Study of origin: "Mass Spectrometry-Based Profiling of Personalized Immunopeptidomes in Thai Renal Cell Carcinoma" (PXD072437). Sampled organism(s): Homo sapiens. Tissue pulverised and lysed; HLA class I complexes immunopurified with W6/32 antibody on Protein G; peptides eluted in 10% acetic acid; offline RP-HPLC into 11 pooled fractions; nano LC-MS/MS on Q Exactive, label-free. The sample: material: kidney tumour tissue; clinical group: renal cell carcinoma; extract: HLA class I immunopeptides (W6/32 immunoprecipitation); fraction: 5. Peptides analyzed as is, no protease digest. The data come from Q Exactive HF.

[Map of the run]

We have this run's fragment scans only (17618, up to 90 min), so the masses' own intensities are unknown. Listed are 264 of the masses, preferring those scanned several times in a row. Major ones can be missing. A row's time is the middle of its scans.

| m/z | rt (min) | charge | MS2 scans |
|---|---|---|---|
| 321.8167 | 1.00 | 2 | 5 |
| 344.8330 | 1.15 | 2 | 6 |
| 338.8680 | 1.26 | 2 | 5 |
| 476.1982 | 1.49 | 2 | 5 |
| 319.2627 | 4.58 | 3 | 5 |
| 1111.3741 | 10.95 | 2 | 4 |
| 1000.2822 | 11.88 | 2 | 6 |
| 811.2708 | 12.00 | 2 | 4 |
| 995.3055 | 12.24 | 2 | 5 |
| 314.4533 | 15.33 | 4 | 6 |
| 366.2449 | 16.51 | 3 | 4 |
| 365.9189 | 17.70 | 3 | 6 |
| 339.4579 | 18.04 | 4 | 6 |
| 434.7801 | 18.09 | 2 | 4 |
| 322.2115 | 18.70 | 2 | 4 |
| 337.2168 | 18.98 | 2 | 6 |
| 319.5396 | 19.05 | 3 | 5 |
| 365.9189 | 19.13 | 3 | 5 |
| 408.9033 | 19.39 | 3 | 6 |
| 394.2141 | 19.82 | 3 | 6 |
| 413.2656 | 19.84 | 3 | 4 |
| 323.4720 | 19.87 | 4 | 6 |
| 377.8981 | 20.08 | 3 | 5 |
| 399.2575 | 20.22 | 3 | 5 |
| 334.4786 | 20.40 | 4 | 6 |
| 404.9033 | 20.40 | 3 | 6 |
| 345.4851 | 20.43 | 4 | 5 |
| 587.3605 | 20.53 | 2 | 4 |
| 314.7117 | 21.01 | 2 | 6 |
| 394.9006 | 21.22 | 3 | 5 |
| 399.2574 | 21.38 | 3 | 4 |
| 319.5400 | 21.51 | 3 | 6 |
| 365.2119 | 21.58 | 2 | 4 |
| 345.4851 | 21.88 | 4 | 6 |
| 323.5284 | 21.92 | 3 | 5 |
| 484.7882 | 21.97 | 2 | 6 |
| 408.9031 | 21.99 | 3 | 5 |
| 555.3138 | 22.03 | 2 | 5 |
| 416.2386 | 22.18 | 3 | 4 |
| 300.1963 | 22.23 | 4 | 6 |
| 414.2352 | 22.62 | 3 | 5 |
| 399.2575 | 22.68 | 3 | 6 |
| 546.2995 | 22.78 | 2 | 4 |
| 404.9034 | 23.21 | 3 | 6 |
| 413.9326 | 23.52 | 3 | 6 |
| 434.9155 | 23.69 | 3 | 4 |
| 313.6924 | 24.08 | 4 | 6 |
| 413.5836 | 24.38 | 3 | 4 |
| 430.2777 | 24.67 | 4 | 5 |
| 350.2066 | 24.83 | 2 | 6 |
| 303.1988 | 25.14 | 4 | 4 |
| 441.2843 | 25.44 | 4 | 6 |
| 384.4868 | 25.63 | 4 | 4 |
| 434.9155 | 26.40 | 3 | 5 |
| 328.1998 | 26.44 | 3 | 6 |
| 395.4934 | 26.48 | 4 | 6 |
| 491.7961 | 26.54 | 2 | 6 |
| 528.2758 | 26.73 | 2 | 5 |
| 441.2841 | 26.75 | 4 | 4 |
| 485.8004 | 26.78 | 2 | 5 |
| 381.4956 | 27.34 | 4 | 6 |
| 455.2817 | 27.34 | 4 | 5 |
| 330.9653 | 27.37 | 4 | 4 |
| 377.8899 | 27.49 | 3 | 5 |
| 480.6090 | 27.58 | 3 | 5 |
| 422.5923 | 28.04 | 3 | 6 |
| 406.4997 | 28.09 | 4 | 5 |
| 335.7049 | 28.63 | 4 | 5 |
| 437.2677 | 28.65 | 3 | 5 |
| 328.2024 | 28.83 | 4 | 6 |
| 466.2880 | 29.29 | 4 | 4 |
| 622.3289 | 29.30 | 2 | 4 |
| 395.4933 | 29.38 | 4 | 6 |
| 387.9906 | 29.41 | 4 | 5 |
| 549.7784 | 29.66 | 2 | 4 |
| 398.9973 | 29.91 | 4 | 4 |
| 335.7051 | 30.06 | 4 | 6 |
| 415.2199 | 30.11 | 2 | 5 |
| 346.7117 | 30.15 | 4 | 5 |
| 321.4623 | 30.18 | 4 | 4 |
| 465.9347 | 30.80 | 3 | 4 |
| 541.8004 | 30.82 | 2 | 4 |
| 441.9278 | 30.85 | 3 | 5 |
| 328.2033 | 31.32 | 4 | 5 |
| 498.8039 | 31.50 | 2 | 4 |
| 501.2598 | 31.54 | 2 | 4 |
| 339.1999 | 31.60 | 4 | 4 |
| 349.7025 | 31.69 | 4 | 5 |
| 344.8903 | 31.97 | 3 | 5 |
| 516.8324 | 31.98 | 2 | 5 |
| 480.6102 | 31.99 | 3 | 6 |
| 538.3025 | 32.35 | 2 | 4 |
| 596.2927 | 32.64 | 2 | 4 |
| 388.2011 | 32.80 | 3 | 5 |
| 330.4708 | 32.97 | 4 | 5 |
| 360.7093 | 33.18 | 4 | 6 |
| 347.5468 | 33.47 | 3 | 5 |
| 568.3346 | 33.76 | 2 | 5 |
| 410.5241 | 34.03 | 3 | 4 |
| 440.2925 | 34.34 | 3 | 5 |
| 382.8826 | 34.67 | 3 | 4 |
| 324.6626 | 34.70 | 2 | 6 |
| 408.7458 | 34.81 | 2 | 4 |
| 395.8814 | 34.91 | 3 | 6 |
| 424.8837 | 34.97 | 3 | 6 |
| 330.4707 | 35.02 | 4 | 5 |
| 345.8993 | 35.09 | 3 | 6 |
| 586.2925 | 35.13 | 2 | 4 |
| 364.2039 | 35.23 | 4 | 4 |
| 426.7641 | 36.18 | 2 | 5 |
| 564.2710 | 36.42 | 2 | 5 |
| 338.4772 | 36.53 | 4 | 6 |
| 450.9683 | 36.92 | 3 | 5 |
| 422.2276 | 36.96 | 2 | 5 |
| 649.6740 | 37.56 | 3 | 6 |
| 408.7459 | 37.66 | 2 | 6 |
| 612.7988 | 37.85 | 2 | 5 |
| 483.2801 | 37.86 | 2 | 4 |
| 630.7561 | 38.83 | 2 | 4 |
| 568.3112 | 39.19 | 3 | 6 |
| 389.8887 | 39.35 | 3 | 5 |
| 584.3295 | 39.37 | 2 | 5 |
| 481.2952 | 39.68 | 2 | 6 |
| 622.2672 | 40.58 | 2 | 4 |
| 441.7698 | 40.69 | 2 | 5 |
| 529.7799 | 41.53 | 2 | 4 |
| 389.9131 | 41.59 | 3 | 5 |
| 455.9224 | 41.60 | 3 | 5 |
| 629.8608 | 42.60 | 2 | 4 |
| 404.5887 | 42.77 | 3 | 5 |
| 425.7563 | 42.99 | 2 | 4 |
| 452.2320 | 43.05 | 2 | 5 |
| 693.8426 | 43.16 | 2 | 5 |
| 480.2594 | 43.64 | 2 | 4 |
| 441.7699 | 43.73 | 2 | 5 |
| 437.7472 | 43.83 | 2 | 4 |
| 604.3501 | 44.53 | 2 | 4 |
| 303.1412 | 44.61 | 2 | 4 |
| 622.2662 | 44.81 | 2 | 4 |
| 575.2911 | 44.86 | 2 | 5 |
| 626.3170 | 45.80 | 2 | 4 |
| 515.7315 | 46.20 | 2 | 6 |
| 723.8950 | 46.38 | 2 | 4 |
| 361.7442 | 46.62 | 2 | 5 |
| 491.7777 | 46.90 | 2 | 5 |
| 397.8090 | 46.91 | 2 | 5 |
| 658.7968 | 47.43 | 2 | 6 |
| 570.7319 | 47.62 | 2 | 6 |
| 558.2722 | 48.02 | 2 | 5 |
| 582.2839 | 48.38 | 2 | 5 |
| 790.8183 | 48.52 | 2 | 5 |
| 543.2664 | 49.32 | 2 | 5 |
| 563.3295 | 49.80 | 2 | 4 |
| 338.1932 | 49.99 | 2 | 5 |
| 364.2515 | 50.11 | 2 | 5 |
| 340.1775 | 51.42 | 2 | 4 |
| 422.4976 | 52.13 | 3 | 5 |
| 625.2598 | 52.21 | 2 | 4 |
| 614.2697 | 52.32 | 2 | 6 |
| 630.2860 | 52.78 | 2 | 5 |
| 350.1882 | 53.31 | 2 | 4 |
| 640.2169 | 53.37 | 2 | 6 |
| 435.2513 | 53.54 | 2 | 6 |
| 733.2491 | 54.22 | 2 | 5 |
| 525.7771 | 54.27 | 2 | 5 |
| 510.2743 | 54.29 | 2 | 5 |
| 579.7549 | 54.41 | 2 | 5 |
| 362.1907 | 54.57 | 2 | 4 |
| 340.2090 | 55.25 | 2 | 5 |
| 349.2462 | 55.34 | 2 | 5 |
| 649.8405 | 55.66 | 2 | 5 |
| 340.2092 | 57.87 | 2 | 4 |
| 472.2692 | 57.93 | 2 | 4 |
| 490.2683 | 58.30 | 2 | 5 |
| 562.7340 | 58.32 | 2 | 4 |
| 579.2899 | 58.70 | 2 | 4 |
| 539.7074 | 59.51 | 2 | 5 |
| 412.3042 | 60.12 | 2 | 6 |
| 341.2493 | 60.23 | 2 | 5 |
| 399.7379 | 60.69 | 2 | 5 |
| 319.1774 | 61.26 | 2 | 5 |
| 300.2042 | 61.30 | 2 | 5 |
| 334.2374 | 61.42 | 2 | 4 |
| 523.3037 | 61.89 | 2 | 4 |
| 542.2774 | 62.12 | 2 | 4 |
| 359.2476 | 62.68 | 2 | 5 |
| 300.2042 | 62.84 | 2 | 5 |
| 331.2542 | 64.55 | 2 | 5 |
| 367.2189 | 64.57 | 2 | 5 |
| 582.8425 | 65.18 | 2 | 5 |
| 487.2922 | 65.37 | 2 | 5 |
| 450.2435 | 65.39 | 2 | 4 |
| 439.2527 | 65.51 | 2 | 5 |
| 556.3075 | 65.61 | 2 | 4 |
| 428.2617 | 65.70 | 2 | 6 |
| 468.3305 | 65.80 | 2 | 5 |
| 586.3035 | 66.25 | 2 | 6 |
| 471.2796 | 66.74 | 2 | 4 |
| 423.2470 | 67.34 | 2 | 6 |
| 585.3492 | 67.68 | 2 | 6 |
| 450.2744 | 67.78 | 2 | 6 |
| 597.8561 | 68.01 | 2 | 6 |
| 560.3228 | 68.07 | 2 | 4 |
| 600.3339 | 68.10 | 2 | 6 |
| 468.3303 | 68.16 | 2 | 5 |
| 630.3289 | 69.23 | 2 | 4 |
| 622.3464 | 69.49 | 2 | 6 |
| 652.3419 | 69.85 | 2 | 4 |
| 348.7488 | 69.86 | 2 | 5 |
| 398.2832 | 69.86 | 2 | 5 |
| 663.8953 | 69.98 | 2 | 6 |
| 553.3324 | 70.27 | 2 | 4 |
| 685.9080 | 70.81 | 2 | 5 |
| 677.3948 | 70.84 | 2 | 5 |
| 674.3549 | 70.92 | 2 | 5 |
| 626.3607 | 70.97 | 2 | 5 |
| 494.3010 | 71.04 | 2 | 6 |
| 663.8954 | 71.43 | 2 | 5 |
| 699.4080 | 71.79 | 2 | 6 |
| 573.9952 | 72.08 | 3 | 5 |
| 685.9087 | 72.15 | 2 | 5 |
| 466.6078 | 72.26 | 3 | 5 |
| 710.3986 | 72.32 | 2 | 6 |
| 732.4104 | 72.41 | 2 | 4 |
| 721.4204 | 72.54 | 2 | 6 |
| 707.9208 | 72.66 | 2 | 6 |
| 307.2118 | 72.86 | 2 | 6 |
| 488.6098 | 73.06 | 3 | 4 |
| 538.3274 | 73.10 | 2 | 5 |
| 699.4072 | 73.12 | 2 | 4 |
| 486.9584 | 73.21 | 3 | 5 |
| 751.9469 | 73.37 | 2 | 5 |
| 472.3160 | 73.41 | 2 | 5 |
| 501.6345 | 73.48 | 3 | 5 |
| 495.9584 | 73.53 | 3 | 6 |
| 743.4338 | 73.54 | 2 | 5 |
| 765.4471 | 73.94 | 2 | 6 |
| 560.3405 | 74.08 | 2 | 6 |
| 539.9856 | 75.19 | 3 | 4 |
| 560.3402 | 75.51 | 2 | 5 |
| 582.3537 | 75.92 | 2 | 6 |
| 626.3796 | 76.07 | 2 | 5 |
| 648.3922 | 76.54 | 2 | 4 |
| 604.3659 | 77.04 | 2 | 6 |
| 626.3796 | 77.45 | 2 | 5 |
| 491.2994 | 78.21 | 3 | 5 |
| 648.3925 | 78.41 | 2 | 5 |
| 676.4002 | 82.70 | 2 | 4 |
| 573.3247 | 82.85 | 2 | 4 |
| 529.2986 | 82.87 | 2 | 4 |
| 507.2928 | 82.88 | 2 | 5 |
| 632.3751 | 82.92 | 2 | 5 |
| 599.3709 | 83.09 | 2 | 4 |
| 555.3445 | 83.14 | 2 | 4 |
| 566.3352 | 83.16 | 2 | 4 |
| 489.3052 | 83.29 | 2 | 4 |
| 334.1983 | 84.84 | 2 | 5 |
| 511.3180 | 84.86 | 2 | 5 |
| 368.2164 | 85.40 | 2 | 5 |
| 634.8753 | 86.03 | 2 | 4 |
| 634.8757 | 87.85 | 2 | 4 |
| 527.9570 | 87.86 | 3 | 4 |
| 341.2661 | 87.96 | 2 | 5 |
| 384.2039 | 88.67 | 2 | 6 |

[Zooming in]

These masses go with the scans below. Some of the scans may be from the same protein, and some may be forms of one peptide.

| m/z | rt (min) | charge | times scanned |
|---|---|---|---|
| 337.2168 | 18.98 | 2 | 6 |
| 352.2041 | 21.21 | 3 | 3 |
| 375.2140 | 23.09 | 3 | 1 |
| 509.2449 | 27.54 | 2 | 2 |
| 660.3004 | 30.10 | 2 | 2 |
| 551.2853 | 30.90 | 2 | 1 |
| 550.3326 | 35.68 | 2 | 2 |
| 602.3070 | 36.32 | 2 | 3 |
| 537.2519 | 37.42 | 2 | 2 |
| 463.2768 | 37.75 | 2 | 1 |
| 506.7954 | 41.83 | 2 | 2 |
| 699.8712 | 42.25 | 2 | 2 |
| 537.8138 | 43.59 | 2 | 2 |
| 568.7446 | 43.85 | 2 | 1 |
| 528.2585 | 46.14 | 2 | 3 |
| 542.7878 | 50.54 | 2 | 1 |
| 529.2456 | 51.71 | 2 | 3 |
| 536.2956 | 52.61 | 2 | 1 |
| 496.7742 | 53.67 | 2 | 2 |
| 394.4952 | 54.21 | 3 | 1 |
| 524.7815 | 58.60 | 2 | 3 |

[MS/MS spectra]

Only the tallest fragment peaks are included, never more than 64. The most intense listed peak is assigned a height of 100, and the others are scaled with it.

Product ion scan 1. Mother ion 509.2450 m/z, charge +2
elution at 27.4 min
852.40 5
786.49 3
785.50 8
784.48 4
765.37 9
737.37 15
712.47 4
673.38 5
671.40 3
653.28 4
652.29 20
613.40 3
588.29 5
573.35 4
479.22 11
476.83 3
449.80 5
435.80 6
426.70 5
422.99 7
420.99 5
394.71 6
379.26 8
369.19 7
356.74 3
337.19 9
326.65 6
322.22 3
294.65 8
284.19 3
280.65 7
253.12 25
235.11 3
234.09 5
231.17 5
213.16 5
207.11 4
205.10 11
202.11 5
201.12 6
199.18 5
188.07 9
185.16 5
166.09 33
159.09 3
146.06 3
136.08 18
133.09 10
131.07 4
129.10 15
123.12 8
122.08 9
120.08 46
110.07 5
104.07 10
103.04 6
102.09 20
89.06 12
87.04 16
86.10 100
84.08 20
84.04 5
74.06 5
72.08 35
Assignment: FSRGGM(ox)ISF
Reliability: 98%
Close rivals: nothing close
Assignments: imm. L/I (86.10), imm. F (120.08), y1 (166.09), a2 (207.11), b2 (235.11), y2 (253.12), b6 2+ (326.65), b8 2+ (426.70), b6-CH4SO (588.29), b6 (652.29), b6 13C (653.28), a7 (737.37), b7 (765.37), b8 (852.40)

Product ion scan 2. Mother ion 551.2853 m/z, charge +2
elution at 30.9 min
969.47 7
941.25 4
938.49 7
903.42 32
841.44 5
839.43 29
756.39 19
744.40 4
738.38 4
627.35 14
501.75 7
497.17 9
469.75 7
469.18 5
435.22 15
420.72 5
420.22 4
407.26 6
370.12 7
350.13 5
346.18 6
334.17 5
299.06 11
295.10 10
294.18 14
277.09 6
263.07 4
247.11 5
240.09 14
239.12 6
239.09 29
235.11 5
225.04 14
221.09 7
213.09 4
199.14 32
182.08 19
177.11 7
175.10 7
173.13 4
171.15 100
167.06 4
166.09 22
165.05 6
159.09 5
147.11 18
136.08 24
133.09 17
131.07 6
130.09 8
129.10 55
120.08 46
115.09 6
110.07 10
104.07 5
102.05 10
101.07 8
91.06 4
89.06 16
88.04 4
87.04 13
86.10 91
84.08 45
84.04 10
Assignment: VVM(ox)EGYLFK
Reliability: 99%
Close rivals: nothing close
Assignments: imm. E-H2O (84.04), imm. K-NH3 (84.08), imm. L/I (86.10), imm. E (102.05), imm. F (120.08), y1-H2O (129.10), y1-NH3 (130.09), imm. Y (136.08), y1 (147.11), a2 (171.15), b2 (199.14), internal VM(ox) (247.11), internal M(ox)E (277.09), y2 (294.18), internal GYL (334.17), b3 (346.18), internal EGY (350.13), y3 (407.26), y8-CH4SO 2+ (469.75), internal M(ox)EGY (497.17), y8 2+ (501.75), y5 (627.35), y6-H2O (738.38), b7-CH4SO (744.40), y6 (756.39), y7-CH4SO (839.43), y7 (903.42), y8-CH4SO (938.49)

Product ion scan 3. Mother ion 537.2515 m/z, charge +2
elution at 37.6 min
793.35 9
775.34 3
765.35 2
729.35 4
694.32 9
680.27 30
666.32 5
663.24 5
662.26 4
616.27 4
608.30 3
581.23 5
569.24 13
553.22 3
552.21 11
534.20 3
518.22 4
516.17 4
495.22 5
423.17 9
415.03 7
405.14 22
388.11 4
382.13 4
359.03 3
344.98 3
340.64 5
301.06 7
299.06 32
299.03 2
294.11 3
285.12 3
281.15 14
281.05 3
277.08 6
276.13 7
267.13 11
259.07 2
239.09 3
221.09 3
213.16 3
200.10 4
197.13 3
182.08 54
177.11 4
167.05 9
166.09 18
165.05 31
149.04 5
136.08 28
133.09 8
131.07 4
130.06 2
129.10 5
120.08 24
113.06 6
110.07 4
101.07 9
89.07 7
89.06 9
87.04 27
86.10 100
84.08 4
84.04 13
Assignment: FQM(ox)EQIVY
Reliability: 98%
Close rivals: nothing close
Assignments: imm. E-H2O (84.04), imm. L/I (86.10), imm. Q (101.07), imm. F (120.08), imm. Y (136.08), y1 (182.08), internal IV (213.16), internal M(ox)E-H2O (259.07), b2 (276.13), internal M(ox)E (277.08), y2 (281.15), internal QM(ox)E (405.14), b3 (423.17), internal M(ox)EQI (518.22), b4-H2O (534.20), b4 (552.21), b4 13C (553.22), b5-CH4SO (616.27), b5-H2O (662.26), b5-NH3 (663.24), b5 (680.27), b6-CH4SO (729.35), a6 (765.35), b6-H2O (775.34), b6 (793.35)

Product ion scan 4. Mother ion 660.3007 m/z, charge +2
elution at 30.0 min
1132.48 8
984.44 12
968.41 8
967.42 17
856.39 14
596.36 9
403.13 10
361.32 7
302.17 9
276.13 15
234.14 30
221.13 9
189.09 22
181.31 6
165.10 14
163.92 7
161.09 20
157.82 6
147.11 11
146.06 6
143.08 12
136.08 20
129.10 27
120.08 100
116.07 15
Assignment: no reliable match

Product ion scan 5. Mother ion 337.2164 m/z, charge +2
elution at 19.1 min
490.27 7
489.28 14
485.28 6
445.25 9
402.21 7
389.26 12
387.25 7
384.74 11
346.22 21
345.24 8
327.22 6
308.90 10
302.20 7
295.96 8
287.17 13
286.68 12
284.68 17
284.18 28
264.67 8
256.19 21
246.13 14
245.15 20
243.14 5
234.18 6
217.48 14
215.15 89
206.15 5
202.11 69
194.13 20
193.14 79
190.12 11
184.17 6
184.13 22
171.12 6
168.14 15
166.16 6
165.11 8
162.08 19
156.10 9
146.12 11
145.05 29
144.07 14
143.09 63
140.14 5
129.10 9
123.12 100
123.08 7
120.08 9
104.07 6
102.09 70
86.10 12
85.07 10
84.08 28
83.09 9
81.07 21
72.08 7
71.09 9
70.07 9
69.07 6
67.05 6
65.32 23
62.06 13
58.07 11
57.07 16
Assignment: no reliable match

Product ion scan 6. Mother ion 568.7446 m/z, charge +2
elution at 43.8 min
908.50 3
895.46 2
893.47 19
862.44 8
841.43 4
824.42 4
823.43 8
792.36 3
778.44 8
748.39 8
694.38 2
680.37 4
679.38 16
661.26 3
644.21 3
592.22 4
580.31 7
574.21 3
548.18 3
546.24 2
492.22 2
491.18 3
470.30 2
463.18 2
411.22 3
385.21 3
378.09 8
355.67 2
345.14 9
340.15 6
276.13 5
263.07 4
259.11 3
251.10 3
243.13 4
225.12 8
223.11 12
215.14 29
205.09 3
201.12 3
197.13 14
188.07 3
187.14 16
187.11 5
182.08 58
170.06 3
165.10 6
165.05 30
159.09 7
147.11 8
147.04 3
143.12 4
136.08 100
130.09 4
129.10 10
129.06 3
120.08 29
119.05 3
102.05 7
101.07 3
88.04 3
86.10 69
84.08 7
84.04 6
Assignment: TLDDM(ox)ISYY
Reliability: 99%
Close rivals: nothing close
Assignments: imm. L/I (86.10), imm. D (88.04), imm. Y (136.08), y1 (182.08), a2 (187.14), b2-H2O (197.13), internal IS (201.12), b2 (215.14), internal SY-CO (223.11), internal SY (251.10), internal DM(ox) (263.07), y2 (345.14), internal DDM(ox) (378.09), internal DM(ox)IS (463.18), internal LDDM(ox) (491.18), b5 (592.22)

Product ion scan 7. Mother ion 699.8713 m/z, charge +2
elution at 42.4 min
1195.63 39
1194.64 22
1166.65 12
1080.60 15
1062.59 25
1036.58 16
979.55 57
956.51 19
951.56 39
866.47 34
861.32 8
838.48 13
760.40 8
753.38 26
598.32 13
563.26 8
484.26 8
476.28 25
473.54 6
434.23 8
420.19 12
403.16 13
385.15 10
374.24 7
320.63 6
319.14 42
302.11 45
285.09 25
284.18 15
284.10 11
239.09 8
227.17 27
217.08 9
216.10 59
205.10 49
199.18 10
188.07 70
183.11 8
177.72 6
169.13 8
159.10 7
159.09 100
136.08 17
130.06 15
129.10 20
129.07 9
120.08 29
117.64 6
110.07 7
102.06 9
Assignment: (pyro)-QVKREELITNW
Reliability: 99%
Close rivals: nothing close
Assignments: imm. E (102.06), imm. W (159.09), a2 (183.11), internal LI-CO (199.18), y1 (205.10), internal TN (216.10), internal LI (227.17), y2-NH3 (302.11), y2 (319.14), y3-NH3 (403.16), y3 (420.19), b6 (753.38), a7 (838.48), b7 (866.47), a8 (951.56), b8 (979.55), b9-H2O (1062.59), b9 (1080.60), a10 (1166.65), b10 (1194.64)

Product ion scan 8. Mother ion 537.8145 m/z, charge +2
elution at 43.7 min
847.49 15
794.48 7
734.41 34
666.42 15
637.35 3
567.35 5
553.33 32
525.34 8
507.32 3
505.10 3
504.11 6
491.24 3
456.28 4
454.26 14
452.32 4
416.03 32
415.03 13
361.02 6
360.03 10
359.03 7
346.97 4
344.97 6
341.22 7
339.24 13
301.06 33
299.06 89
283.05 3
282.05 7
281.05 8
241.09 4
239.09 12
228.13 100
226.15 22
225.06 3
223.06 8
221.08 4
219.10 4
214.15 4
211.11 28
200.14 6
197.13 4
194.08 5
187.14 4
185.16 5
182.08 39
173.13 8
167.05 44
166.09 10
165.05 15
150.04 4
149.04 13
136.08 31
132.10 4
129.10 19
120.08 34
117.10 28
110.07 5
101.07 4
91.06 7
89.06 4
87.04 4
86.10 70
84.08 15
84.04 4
Assignment: VQIPKIDVY
Reliability: 90%
Close rivals: nothing close
Assignments: imm. Q-NH3 (84.04), imm. K-NH3 (84.08), imm. L/I (86.10), imm. Q (101.07), imm. Y (136.08), y1 (182.08), a2 (200.14), b2-NH3 (211.11), b2 (228.13), internal IPK (339.24), b3 (341.22), internal IPKI (452.32), internal PKID (454.26), internal KIDV (456.28), internal PKIDV (553.33), y5 (637.35), y6 (734.41), b7 (794.48), y7 (847.49)

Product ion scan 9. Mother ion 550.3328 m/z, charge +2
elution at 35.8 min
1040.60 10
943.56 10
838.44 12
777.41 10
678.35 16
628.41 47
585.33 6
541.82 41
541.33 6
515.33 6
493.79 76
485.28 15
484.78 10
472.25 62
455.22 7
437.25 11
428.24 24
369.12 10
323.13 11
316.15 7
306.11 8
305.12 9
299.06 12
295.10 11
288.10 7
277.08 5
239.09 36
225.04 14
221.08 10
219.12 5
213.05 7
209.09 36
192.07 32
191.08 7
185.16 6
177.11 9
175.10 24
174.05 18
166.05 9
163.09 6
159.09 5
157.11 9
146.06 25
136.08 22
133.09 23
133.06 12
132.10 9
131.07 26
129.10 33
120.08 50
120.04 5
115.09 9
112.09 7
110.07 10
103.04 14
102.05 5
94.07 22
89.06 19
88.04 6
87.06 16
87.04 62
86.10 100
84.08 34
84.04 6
Assignment: RSIDLNRLI
Reliability: 99%
Close rivals: nothing close
Assignments: imm. L/I (86.10), imm. N (87.06), imm. D (88.04), imm. R-NH3 (112.09), y1 (132.10), internal SID (316.15), b7 2+ (428.24), b4-NH3 (455.22), b4 (472.25), b8 2+ (484.78), y4 (515.33), p-H2O 2+ (541.33), p-NH3 2+ (541.82), b5 (585.33), y5 (628.41), b7-NH3 (838.44), y8 (943.56)

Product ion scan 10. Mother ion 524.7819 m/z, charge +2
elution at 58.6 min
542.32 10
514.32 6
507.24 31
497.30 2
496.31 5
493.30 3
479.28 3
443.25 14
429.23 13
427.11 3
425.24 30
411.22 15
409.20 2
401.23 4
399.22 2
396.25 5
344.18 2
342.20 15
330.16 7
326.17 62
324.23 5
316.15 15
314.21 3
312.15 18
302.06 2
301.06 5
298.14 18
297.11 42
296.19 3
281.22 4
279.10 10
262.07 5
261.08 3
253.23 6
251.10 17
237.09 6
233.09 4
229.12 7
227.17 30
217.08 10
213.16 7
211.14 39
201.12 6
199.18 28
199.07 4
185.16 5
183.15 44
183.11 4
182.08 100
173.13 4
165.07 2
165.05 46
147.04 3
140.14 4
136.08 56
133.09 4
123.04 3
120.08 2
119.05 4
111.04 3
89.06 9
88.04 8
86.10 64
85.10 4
Assignment: LLDTVPLDY
Reliability: 99%
Close rivals: nothing close
Assignments: imm. L/I (86.10), imm. D (88.04), imm. Y (136.08), internal TV-CO (173.13), y1 (182.08), internal TV-H2O (183.11), internal PL-CO (183.15), internal DT-H2O (199.07), a2 (199.18), internal TV (201.12), internal PL (211.14), internal DT (217.08), b2 (227.17), internal LD (229.12), y2-H2O (279.10), y2 (297.11), internal DTV-H2O (298.14), internal LDT-H2O (312.15), a3 (314.21), internal DTV (316.15), internal PLD (326.17), internal LDT (330.16), b3 (342.20), b4-H2O (425.24), internal LDTV (429.23), b4 (443.25), y4 (507.24), a5 (514.32), b5 (542.32)

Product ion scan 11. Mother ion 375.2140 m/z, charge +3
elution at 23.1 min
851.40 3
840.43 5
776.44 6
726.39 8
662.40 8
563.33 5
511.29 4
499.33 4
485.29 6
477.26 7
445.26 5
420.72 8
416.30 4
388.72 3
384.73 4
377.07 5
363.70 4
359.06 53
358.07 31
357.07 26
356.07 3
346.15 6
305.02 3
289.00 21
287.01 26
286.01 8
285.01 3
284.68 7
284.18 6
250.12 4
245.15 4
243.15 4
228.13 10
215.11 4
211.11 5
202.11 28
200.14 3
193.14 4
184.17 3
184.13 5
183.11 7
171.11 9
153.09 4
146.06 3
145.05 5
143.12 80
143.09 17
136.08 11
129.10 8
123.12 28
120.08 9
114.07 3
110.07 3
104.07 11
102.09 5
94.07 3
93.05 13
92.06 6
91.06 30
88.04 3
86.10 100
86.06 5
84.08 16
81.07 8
Assignment: GILNYM(ox)IRK
Reliability: 99%
Close rivals: nothing close
Assignments: imm. K-NH3 (84.08), imm. L/I (86.10), y1-H2O (129.10), imm. Y (136.08), a2 (143.12), b2 (171.11), y3-NH3 2+ (200.14), y5 2+ (363.70), y6-CH4SO 2+ (388.72), y3 (416.30), y6 2+ (420.72), y7-CH4SO 2+ (445.26), y7 2+ (477.26), y4-CH4SO (499.33), y4 (563.33), y5-CH4SO (662.40), y5 (726.39), y6-CH4SO (776.44), y6 (840.43)

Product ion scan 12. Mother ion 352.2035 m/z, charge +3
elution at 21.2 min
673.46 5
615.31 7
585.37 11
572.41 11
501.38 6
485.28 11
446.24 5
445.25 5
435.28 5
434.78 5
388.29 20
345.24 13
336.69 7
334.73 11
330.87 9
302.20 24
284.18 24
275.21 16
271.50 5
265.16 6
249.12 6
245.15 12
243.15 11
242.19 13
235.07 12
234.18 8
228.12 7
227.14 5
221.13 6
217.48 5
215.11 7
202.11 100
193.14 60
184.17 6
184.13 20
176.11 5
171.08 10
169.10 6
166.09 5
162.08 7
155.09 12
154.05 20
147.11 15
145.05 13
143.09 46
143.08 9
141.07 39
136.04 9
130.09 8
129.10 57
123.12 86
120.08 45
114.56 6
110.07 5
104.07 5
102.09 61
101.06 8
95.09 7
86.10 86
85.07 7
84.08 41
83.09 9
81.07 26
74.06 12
Assignment: SM(ox)FTAILKK
Reliability: 99%
Close rivals: nothing close
Assignments: y1 2+ (74.06), imm. K-NH3 (84.08), imm. L/I (86.10), imm. F (120.08), y1-H2O (129.10), y1-NH3 (130.09), y1 (147.11), b2-CH4SO (171.08), b2 (235.07), y2 (275.21), p-CH4SO 3+ (330.87), y3 (388.29), b8-NH3 2+ (446.24), y4 (501.38), y5 (572.41), y6 (673.46)

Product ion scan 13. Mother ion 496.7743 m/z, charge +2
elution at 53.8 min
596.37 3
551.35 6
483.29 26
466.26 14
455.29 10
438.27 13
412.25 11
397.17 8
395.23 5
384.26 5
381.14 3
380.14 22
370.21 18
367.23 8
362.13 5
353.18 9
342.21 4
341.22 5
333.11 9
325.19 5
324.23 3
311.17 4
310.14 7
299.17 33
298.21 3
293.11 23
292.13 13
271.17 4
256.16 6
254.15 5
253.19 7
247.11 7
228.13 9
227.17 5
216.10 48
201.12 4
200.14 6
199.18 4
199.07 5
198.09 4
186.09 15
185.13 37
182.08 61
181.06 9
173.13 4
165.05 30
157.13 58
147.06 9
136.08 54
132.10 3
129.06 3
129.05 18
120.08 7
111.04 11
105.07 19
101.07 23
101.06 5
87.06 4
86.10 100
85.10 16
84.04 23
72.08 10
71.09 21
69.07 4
Assignment: ALANLISQY
Reliability: 99%
Close rivals: nothing close
Assignments: imm. Q-NH3 (84.04), imm. L/I (86.10), imm. N (87.06), imm. Q (101.07), imm. Y (136.08), a2 (157.13), internal IS-CO (173.13), y1 (182.08), b2 (185.13), internal AN (186.09), internal SQ-H2O (198.09), internal LI-CO (199.18), internal NL-CO (200.14), internal IS (201.12), internal SQ (216.10), internal LI (227.17), internal NL (228.13), b3 (256.16), y2-H2O (292.13), y2-NH3 (293.11), internal LAN (299.17), y2 (310.14), internal NLI (341.22), a4 (342.21), b4-NH3 (353.18), b4 (370.21), y3-NH3 (380.14), y3-NH3 13C (381.14), y3 (397.17), internal LANL (412.25), a5 (455.29), b5-NH3 (466.26), b5 (483.29), b6 (596.37)

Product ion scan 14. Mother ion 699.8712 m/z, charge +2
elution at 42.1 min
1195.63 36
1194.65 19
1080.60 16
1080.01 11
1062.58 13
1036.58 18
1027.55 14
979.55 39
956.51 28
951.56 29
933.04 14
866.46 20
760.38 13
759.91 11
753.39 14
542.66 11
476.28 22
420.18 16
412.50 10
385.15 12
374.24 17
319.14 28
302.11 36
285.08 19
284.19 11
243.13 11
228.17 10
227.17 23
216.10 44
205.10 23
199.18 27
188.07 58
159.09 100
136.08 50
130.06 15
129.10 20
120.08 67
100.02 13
The same precursor as scan 7 and at about the same time. The peaks in common include scan 7's b6, b7, b8, b9, b10, y1, y2 and y3.
Assignment: (pyro)-QVKREELITNW
Reliability: 99%
Close rivals: nothing close
Assignments: imm. W (159.09), y1 (205.10), y2-NH3 (302.11), y2 (319.14), y3 (420.18), b6 (753.39), b7 (866.46), a8 (951.56), b8 (979.55), b9-H2O (1062.58), b9 (1080.60), b10 (1194.65)

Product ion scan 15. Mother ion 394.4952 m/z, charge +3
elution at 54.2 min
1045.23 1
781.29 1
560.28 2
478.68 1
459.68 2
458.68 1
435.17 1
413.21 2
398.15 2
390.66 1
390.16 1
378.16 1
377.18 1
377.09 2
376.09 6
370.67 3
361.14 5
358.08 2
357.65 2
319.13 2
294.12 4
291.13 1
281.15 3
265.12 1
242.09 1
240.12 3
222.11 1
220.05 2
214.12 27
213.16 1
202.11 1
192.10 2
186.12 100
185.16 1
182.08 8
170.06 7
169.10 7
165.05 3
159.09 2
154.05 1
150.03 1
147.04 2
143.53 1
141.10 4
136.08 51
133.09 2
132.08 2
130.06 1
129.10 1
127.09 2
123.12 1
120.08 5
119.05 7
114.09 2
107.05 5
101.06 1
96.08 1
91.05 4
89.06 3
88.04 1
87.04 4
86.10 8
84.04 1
Assignment: no reliable match

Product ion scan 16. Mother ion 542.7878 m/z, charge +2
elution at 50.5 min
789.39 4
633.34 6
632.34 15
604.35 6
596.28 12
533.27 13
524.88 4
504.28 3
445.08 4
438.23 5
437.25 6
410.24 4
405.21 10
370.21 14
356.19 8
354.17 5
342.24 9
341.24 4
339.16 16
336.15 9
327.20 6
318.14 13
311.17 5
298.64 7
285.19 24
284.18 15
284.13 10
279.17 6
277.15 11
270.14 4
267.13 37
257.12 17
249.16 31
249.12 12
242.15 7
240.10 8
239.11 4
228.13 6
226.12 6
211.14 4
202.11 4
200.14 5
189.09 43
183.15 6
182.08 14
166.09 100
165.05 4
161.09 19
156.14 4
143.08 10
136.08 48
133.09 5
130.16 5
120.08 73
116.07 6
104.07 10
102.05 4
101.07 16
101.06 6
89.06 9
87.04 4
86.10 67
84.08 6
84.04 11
Assignment: YLQQVVSTF
Reliability: 99%
Close rivals: nothing close
Assignments: imm. Q-NH3 (84.04), imm. L/I (86.10), imm. Q (101.07), imm. F (120.08), imm. Y (136.08), internal ST-CO (161.09), y1 (166.09), internal ST (189.09), internal QV-CO (200.14), internal QV (228.13), internal LQ (242.15), y2-H2O (249.12), a2 (249.16), internal QQ (257.12), y2 (267.13), b2 (277.15), internal QVV (327.20), y3-H2O (336.15), y3 (354.17), internal QQV (356.19), internal LQQ (370.21), b3 (405.21), b4 (533.27), a5 (604.35), b5 (632.34), b5 13C (633.34)

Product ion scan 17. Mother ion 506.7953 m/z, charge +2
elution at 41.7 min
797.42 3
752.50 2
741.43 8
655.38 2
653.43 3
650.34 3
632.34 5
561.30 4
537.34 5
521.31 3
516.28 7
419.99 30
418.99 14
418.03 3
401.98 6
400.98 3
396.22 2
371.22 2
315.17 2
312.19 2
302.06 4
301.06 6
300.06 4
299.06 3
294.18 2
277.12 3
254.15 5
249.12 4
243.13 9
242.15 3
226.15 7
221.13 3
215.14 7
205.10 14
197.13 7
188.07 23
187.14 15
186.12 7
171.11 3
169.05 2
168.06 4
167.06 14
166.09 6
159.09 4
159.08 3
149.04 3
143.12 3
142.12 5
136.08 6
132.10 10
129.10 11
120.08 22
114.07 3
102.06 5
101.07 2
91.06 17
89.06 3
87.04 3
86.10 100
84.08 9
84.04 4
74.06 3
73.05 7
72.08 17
Assignment: GTIPKPTLW
Reliability: 60%
Close rivals: GTLPKPTLW (35%)
I/L variants: identical fragment masses.
Assignments (top candidate): imm. T (74.06), imm. K-NH3 (84.08), imm. L/I (86.10), b2 (159.08), imm. W (159.09), y1 (205.10), b3-H2O (254.15), internal TIP-H2O (294.18), internal TIP (312.19), y6 2+ (371.22), y4 (516.28), internal PKPTL (537.34), y6 (741.43)

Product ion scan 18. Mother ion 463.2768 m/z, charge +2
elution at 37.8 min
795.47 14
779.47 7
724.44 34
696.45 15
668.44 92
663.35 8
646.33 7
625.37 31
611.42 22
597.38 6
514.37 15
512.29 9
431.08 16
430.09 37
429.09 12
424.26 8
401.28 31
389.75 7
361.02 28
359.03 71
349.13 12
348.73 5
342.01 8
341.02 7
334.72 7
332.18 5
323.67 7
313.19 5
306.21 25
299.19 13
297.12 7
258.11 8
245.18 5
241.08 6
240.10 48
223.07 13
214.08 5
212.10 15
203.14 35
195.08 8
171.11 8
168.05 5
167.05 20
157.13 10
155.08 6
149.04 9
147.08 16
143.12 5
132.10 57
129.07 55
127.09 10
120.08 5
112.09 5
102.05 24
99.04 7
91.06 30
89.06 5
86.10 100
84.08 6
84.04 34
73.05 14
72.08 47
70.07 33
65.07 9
Assignment: EQGPLRLI
Reliability: 90%
Close rivals: nothing close
Assignments: imm. P (70.07), imm. E-H2O (84.04), imm. L/I (86.10), a1 (102.05), imm. R-NH3 (112.09), internal GP-CO (127.09), y1 (132.10), internal GP (155.08), b2-H2O (240.10), b2-NH3 (241.08), y2 (245.18), b2 (258.11), b3-H2O (297.12), y5 2+ (306.21), b6-H2O 2+ (332.18), y6 2+ (334.72), y3 (401.28), internal GPLR (424.26), y4 (514.37), y5 (611.42), b6-H2O (663.35), y6 (668.44), y7-NH3 (779.47)

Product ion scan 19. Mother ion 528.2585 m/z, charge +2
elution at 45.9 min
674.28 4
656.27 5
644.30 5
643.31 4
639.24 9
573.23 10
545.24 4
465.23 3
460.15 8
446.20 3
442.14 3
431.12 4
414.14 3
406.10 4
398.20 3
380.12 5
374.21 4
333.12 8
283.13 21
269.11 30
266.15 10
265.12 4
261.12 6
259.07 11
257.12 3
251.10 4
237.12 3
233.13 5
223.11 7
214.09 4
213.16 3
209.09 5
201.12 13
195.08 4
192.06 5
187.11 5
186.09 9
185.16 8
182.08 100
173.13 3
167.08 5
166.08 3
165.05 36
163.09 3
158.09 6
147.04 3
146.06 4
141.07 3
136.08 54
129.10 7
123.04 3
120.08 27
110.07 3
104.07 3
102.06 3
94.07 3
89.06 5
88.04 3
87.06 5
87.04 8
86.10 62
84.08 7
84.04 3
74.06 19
Assignment: GQM(ox)LLEVSY
Reliability: 99%
Close rivals: nothing close
Assignments: imm. E-H2O (84.04), imm. L/I (86.10), imm. E (102.06), imm. Y (136.08), a2 (158.09), y1 (182.08), b2 (186.09), internal VS (187.11), internal M(ox)L-CO (233.13), y2-H2O (251.10), internal M(ox)L (261.12), y2 (269.11), b3 (333.12), internal M(ox)LL (374.21), b4 (446.20)

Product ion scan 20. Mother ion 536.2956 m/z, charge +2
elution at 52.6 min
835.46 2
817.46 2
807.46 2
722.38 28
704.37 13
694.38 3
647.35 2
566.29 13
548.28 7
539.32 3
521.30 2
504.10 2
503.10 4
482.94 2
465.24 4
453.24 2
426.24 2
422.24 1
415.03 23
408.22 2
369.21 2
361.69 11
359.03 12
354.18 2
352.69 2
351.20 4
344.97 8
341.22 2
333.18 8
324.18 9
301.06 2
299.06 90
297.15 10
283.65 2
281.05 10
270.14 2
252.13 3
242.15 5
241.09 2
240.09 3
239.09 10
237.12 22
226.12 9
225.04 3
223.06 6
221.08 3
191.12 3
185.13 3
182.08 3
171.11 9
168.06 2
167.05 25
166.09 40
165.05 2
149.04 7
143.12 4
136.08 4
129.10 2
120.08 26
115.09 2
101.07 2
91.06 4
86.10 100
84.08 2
Assignment: PQAPATVGLAF
Reliability: 99%
Close rivals: nothing close
Assignments: imm. L/I (86.10), imm. Q (101.07), imm. F (120.08), internal GL-CO (143.12), y1 (166.09), internal GL (171.11), internal LA (185.13), b2 (226.12), y2 (237.12), internal GLA (242.15), internal PAT-H2O (252.13), internal PAT (270.14), b3 (297.15), internal VGLA (341.22), internal PATV (369.21), internal PATVG (426.24), b5 (465.24), internal PATVGL (539.32), b6-H2O (548.28), b6 (566.29), b7-H2O (647.35), a8 (694.38), b8-H2O (704.37), b8 (722.38), a9 (807.46), b9-H2O (817.46), b9 (835.46)

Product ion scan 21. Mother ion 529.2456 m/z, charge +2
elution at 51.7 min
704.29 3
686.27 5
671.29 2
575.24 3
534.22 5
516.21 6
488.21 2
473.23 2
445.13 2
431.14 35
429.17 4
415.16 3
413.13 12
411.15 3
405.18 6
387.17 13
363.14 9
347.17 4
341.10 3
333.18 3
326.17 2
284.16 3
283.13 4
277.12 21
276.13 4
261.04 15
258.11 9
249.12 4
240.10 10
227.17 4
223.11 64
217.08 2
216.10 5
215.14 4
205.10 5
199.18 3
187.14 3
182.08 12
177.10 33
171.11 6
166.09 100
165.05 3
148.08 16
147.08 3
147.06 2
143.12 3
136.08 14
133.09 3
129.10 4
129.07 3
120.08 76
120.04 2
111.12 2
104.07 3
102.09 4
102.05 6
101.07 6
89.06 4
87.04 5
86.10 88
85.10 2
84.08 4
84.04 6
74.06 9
Assignment: EQFESTIGF
Reliability: 99%
Close rivals: nothing close
Assignments: imm. T (74.06), imm. E-H2O (84.04), imm. L/I (86.10), imm. Q (101.07), a1 (102.05), imm. F (120.08), internal IG-CO (143.12), y1-H2O (148.08), y1 (166.09), internal IG (171.11), internal TI-CO (187.14), y2-H2O (205.10), internal TI (215.14), internal ES (217.08), y2 (223.11), b2-H2O (240.10), internal FE-CO (249.12), b2 (258.11), internal QF (276.13), internal FE (277.12), b3-H2O (387.17), b3 (405.18), b4-H2O (516.21), b4 (534.22), b6-H2O (704.29)

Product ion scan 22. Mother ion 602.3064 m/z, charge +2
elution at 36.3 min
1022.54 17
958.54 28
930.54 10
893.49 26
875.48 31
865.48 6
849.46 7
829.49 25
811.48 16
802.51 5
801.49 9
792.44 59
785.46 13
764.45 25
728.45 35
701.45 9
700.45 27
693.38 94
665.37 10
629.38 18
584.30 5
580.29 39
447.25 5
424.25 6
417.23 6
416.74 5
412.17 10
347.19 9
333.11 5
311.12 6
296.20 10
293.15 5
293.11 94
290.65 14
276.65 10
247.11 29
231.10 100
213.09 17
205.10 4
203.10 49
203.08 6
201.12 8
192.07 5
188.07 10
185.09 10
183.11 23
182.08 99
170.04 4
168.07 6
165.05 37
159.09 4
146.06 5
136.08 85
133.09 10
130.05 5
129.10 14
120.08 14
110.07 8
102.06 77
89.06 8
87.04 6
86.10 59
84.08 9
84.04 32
Assignment: RM(ox)IYLVTEY
Reliability: 99%
Close rivals: nothing close
Assignments: imm. E-H2O (84.04), imm. L/I (86.10), imm. E (102.06), imm. Y (136.08), y1 (182.08), internal VT-H2O (183.11), internal VT (201.12), internal TE-CO (203.10), internal TE-H2O (213.09), internal TE (231.10), b4 2+ (290.65), y2-H2O (293.11), y2 (311.12), b5 2+ (347.19), y3 (412.17), b3 (417.23), b7 2+ (447.25), b4 (580.29), b5-CH4SO (629.38), a5 (665.37), b5 (693.38), b6-CH4SO (728.45), a6 (764.45), b6 (792.44), b7-CH4SO (829.49), b7-H2O (875.48), b7 (893.49), b8-CH4SO (958.54), b8 (1022.54)

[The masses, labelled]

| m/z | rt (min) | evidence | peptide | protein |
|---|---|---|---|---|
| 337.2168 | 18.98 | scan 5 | unlabelled | - |
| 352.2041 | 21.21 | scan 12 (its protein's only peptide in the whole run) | SM(ox)FTAILKK | LRBA (rests on one peptide) |
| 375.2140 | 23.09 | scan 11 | GILNYM(ox)IRK | ACO1 |
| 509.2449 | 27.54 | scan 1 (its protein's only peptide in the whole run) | FSRGGM(ox)ISF | PMM1 (rests on one peptide) |
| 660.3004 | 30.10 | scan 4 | unlabelled | - |
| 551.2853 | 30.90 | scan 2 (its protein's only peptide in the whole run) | VVM(ox)EGYLFK | ACAP3 (rests on one peptide) |
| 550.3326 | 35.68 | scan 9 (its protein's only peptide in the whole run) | RSIDLNRLI | CYFIP2 (or a close relative) (rests on one peptide) |
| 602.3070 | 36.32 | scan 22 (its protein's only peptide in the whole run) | RM(ox)IYLVTEY | SIK3 (rests on one peptide) |
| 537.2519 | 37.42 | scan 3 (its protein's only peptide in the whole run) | FQM(ox)EQIVY | MX1 (rests on one peptide) |
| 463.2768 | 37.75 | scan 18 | EQGPLRLI | - |
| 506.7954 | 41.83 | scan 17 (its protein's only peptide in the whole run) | GTIPKPTLW (I or L uncertain) | LILRB2 (or a close relative) (rests on one peptide) |
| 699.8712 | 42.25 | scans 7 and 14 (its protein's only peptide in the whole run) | (pyro)-QVKREELITNW | SPTAN1 (rests on one peptide) |
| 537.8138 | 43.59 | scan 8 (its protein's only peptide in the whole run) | VQIPKIDVY | AGO4 (rests on one peptide) |
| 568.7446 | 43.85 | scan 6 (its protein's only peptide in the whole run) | TLDDM(ox)ISYY | CCDC174 (rests on one peptide) |
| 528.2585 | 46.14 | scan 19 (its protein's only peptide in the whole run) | GQM(ox)LLEVSY | PLXNB2 (rests on one peptide) |
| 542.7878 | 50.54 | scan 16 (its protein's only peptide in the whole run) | YLQQVVSTF | FBXO22 (rests on one peptide) |
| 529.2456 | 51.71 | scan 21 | EQFESTIGF | EPB41L3 (or a close relative) |
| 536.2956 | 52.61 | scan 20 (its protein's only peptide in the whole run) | PQAPATVGLAF | ELOB (rests on one peptide) |
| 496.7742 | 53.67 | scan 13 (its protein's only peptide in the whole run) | ALANLISQY | SLC47A1 (rests on one peptide) |
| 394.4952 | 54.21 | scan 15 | unlabelled | - |
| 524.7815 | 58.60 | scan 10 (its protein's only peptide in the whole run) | LLDTVPLDY | VSIG4 (rests on one peptide) |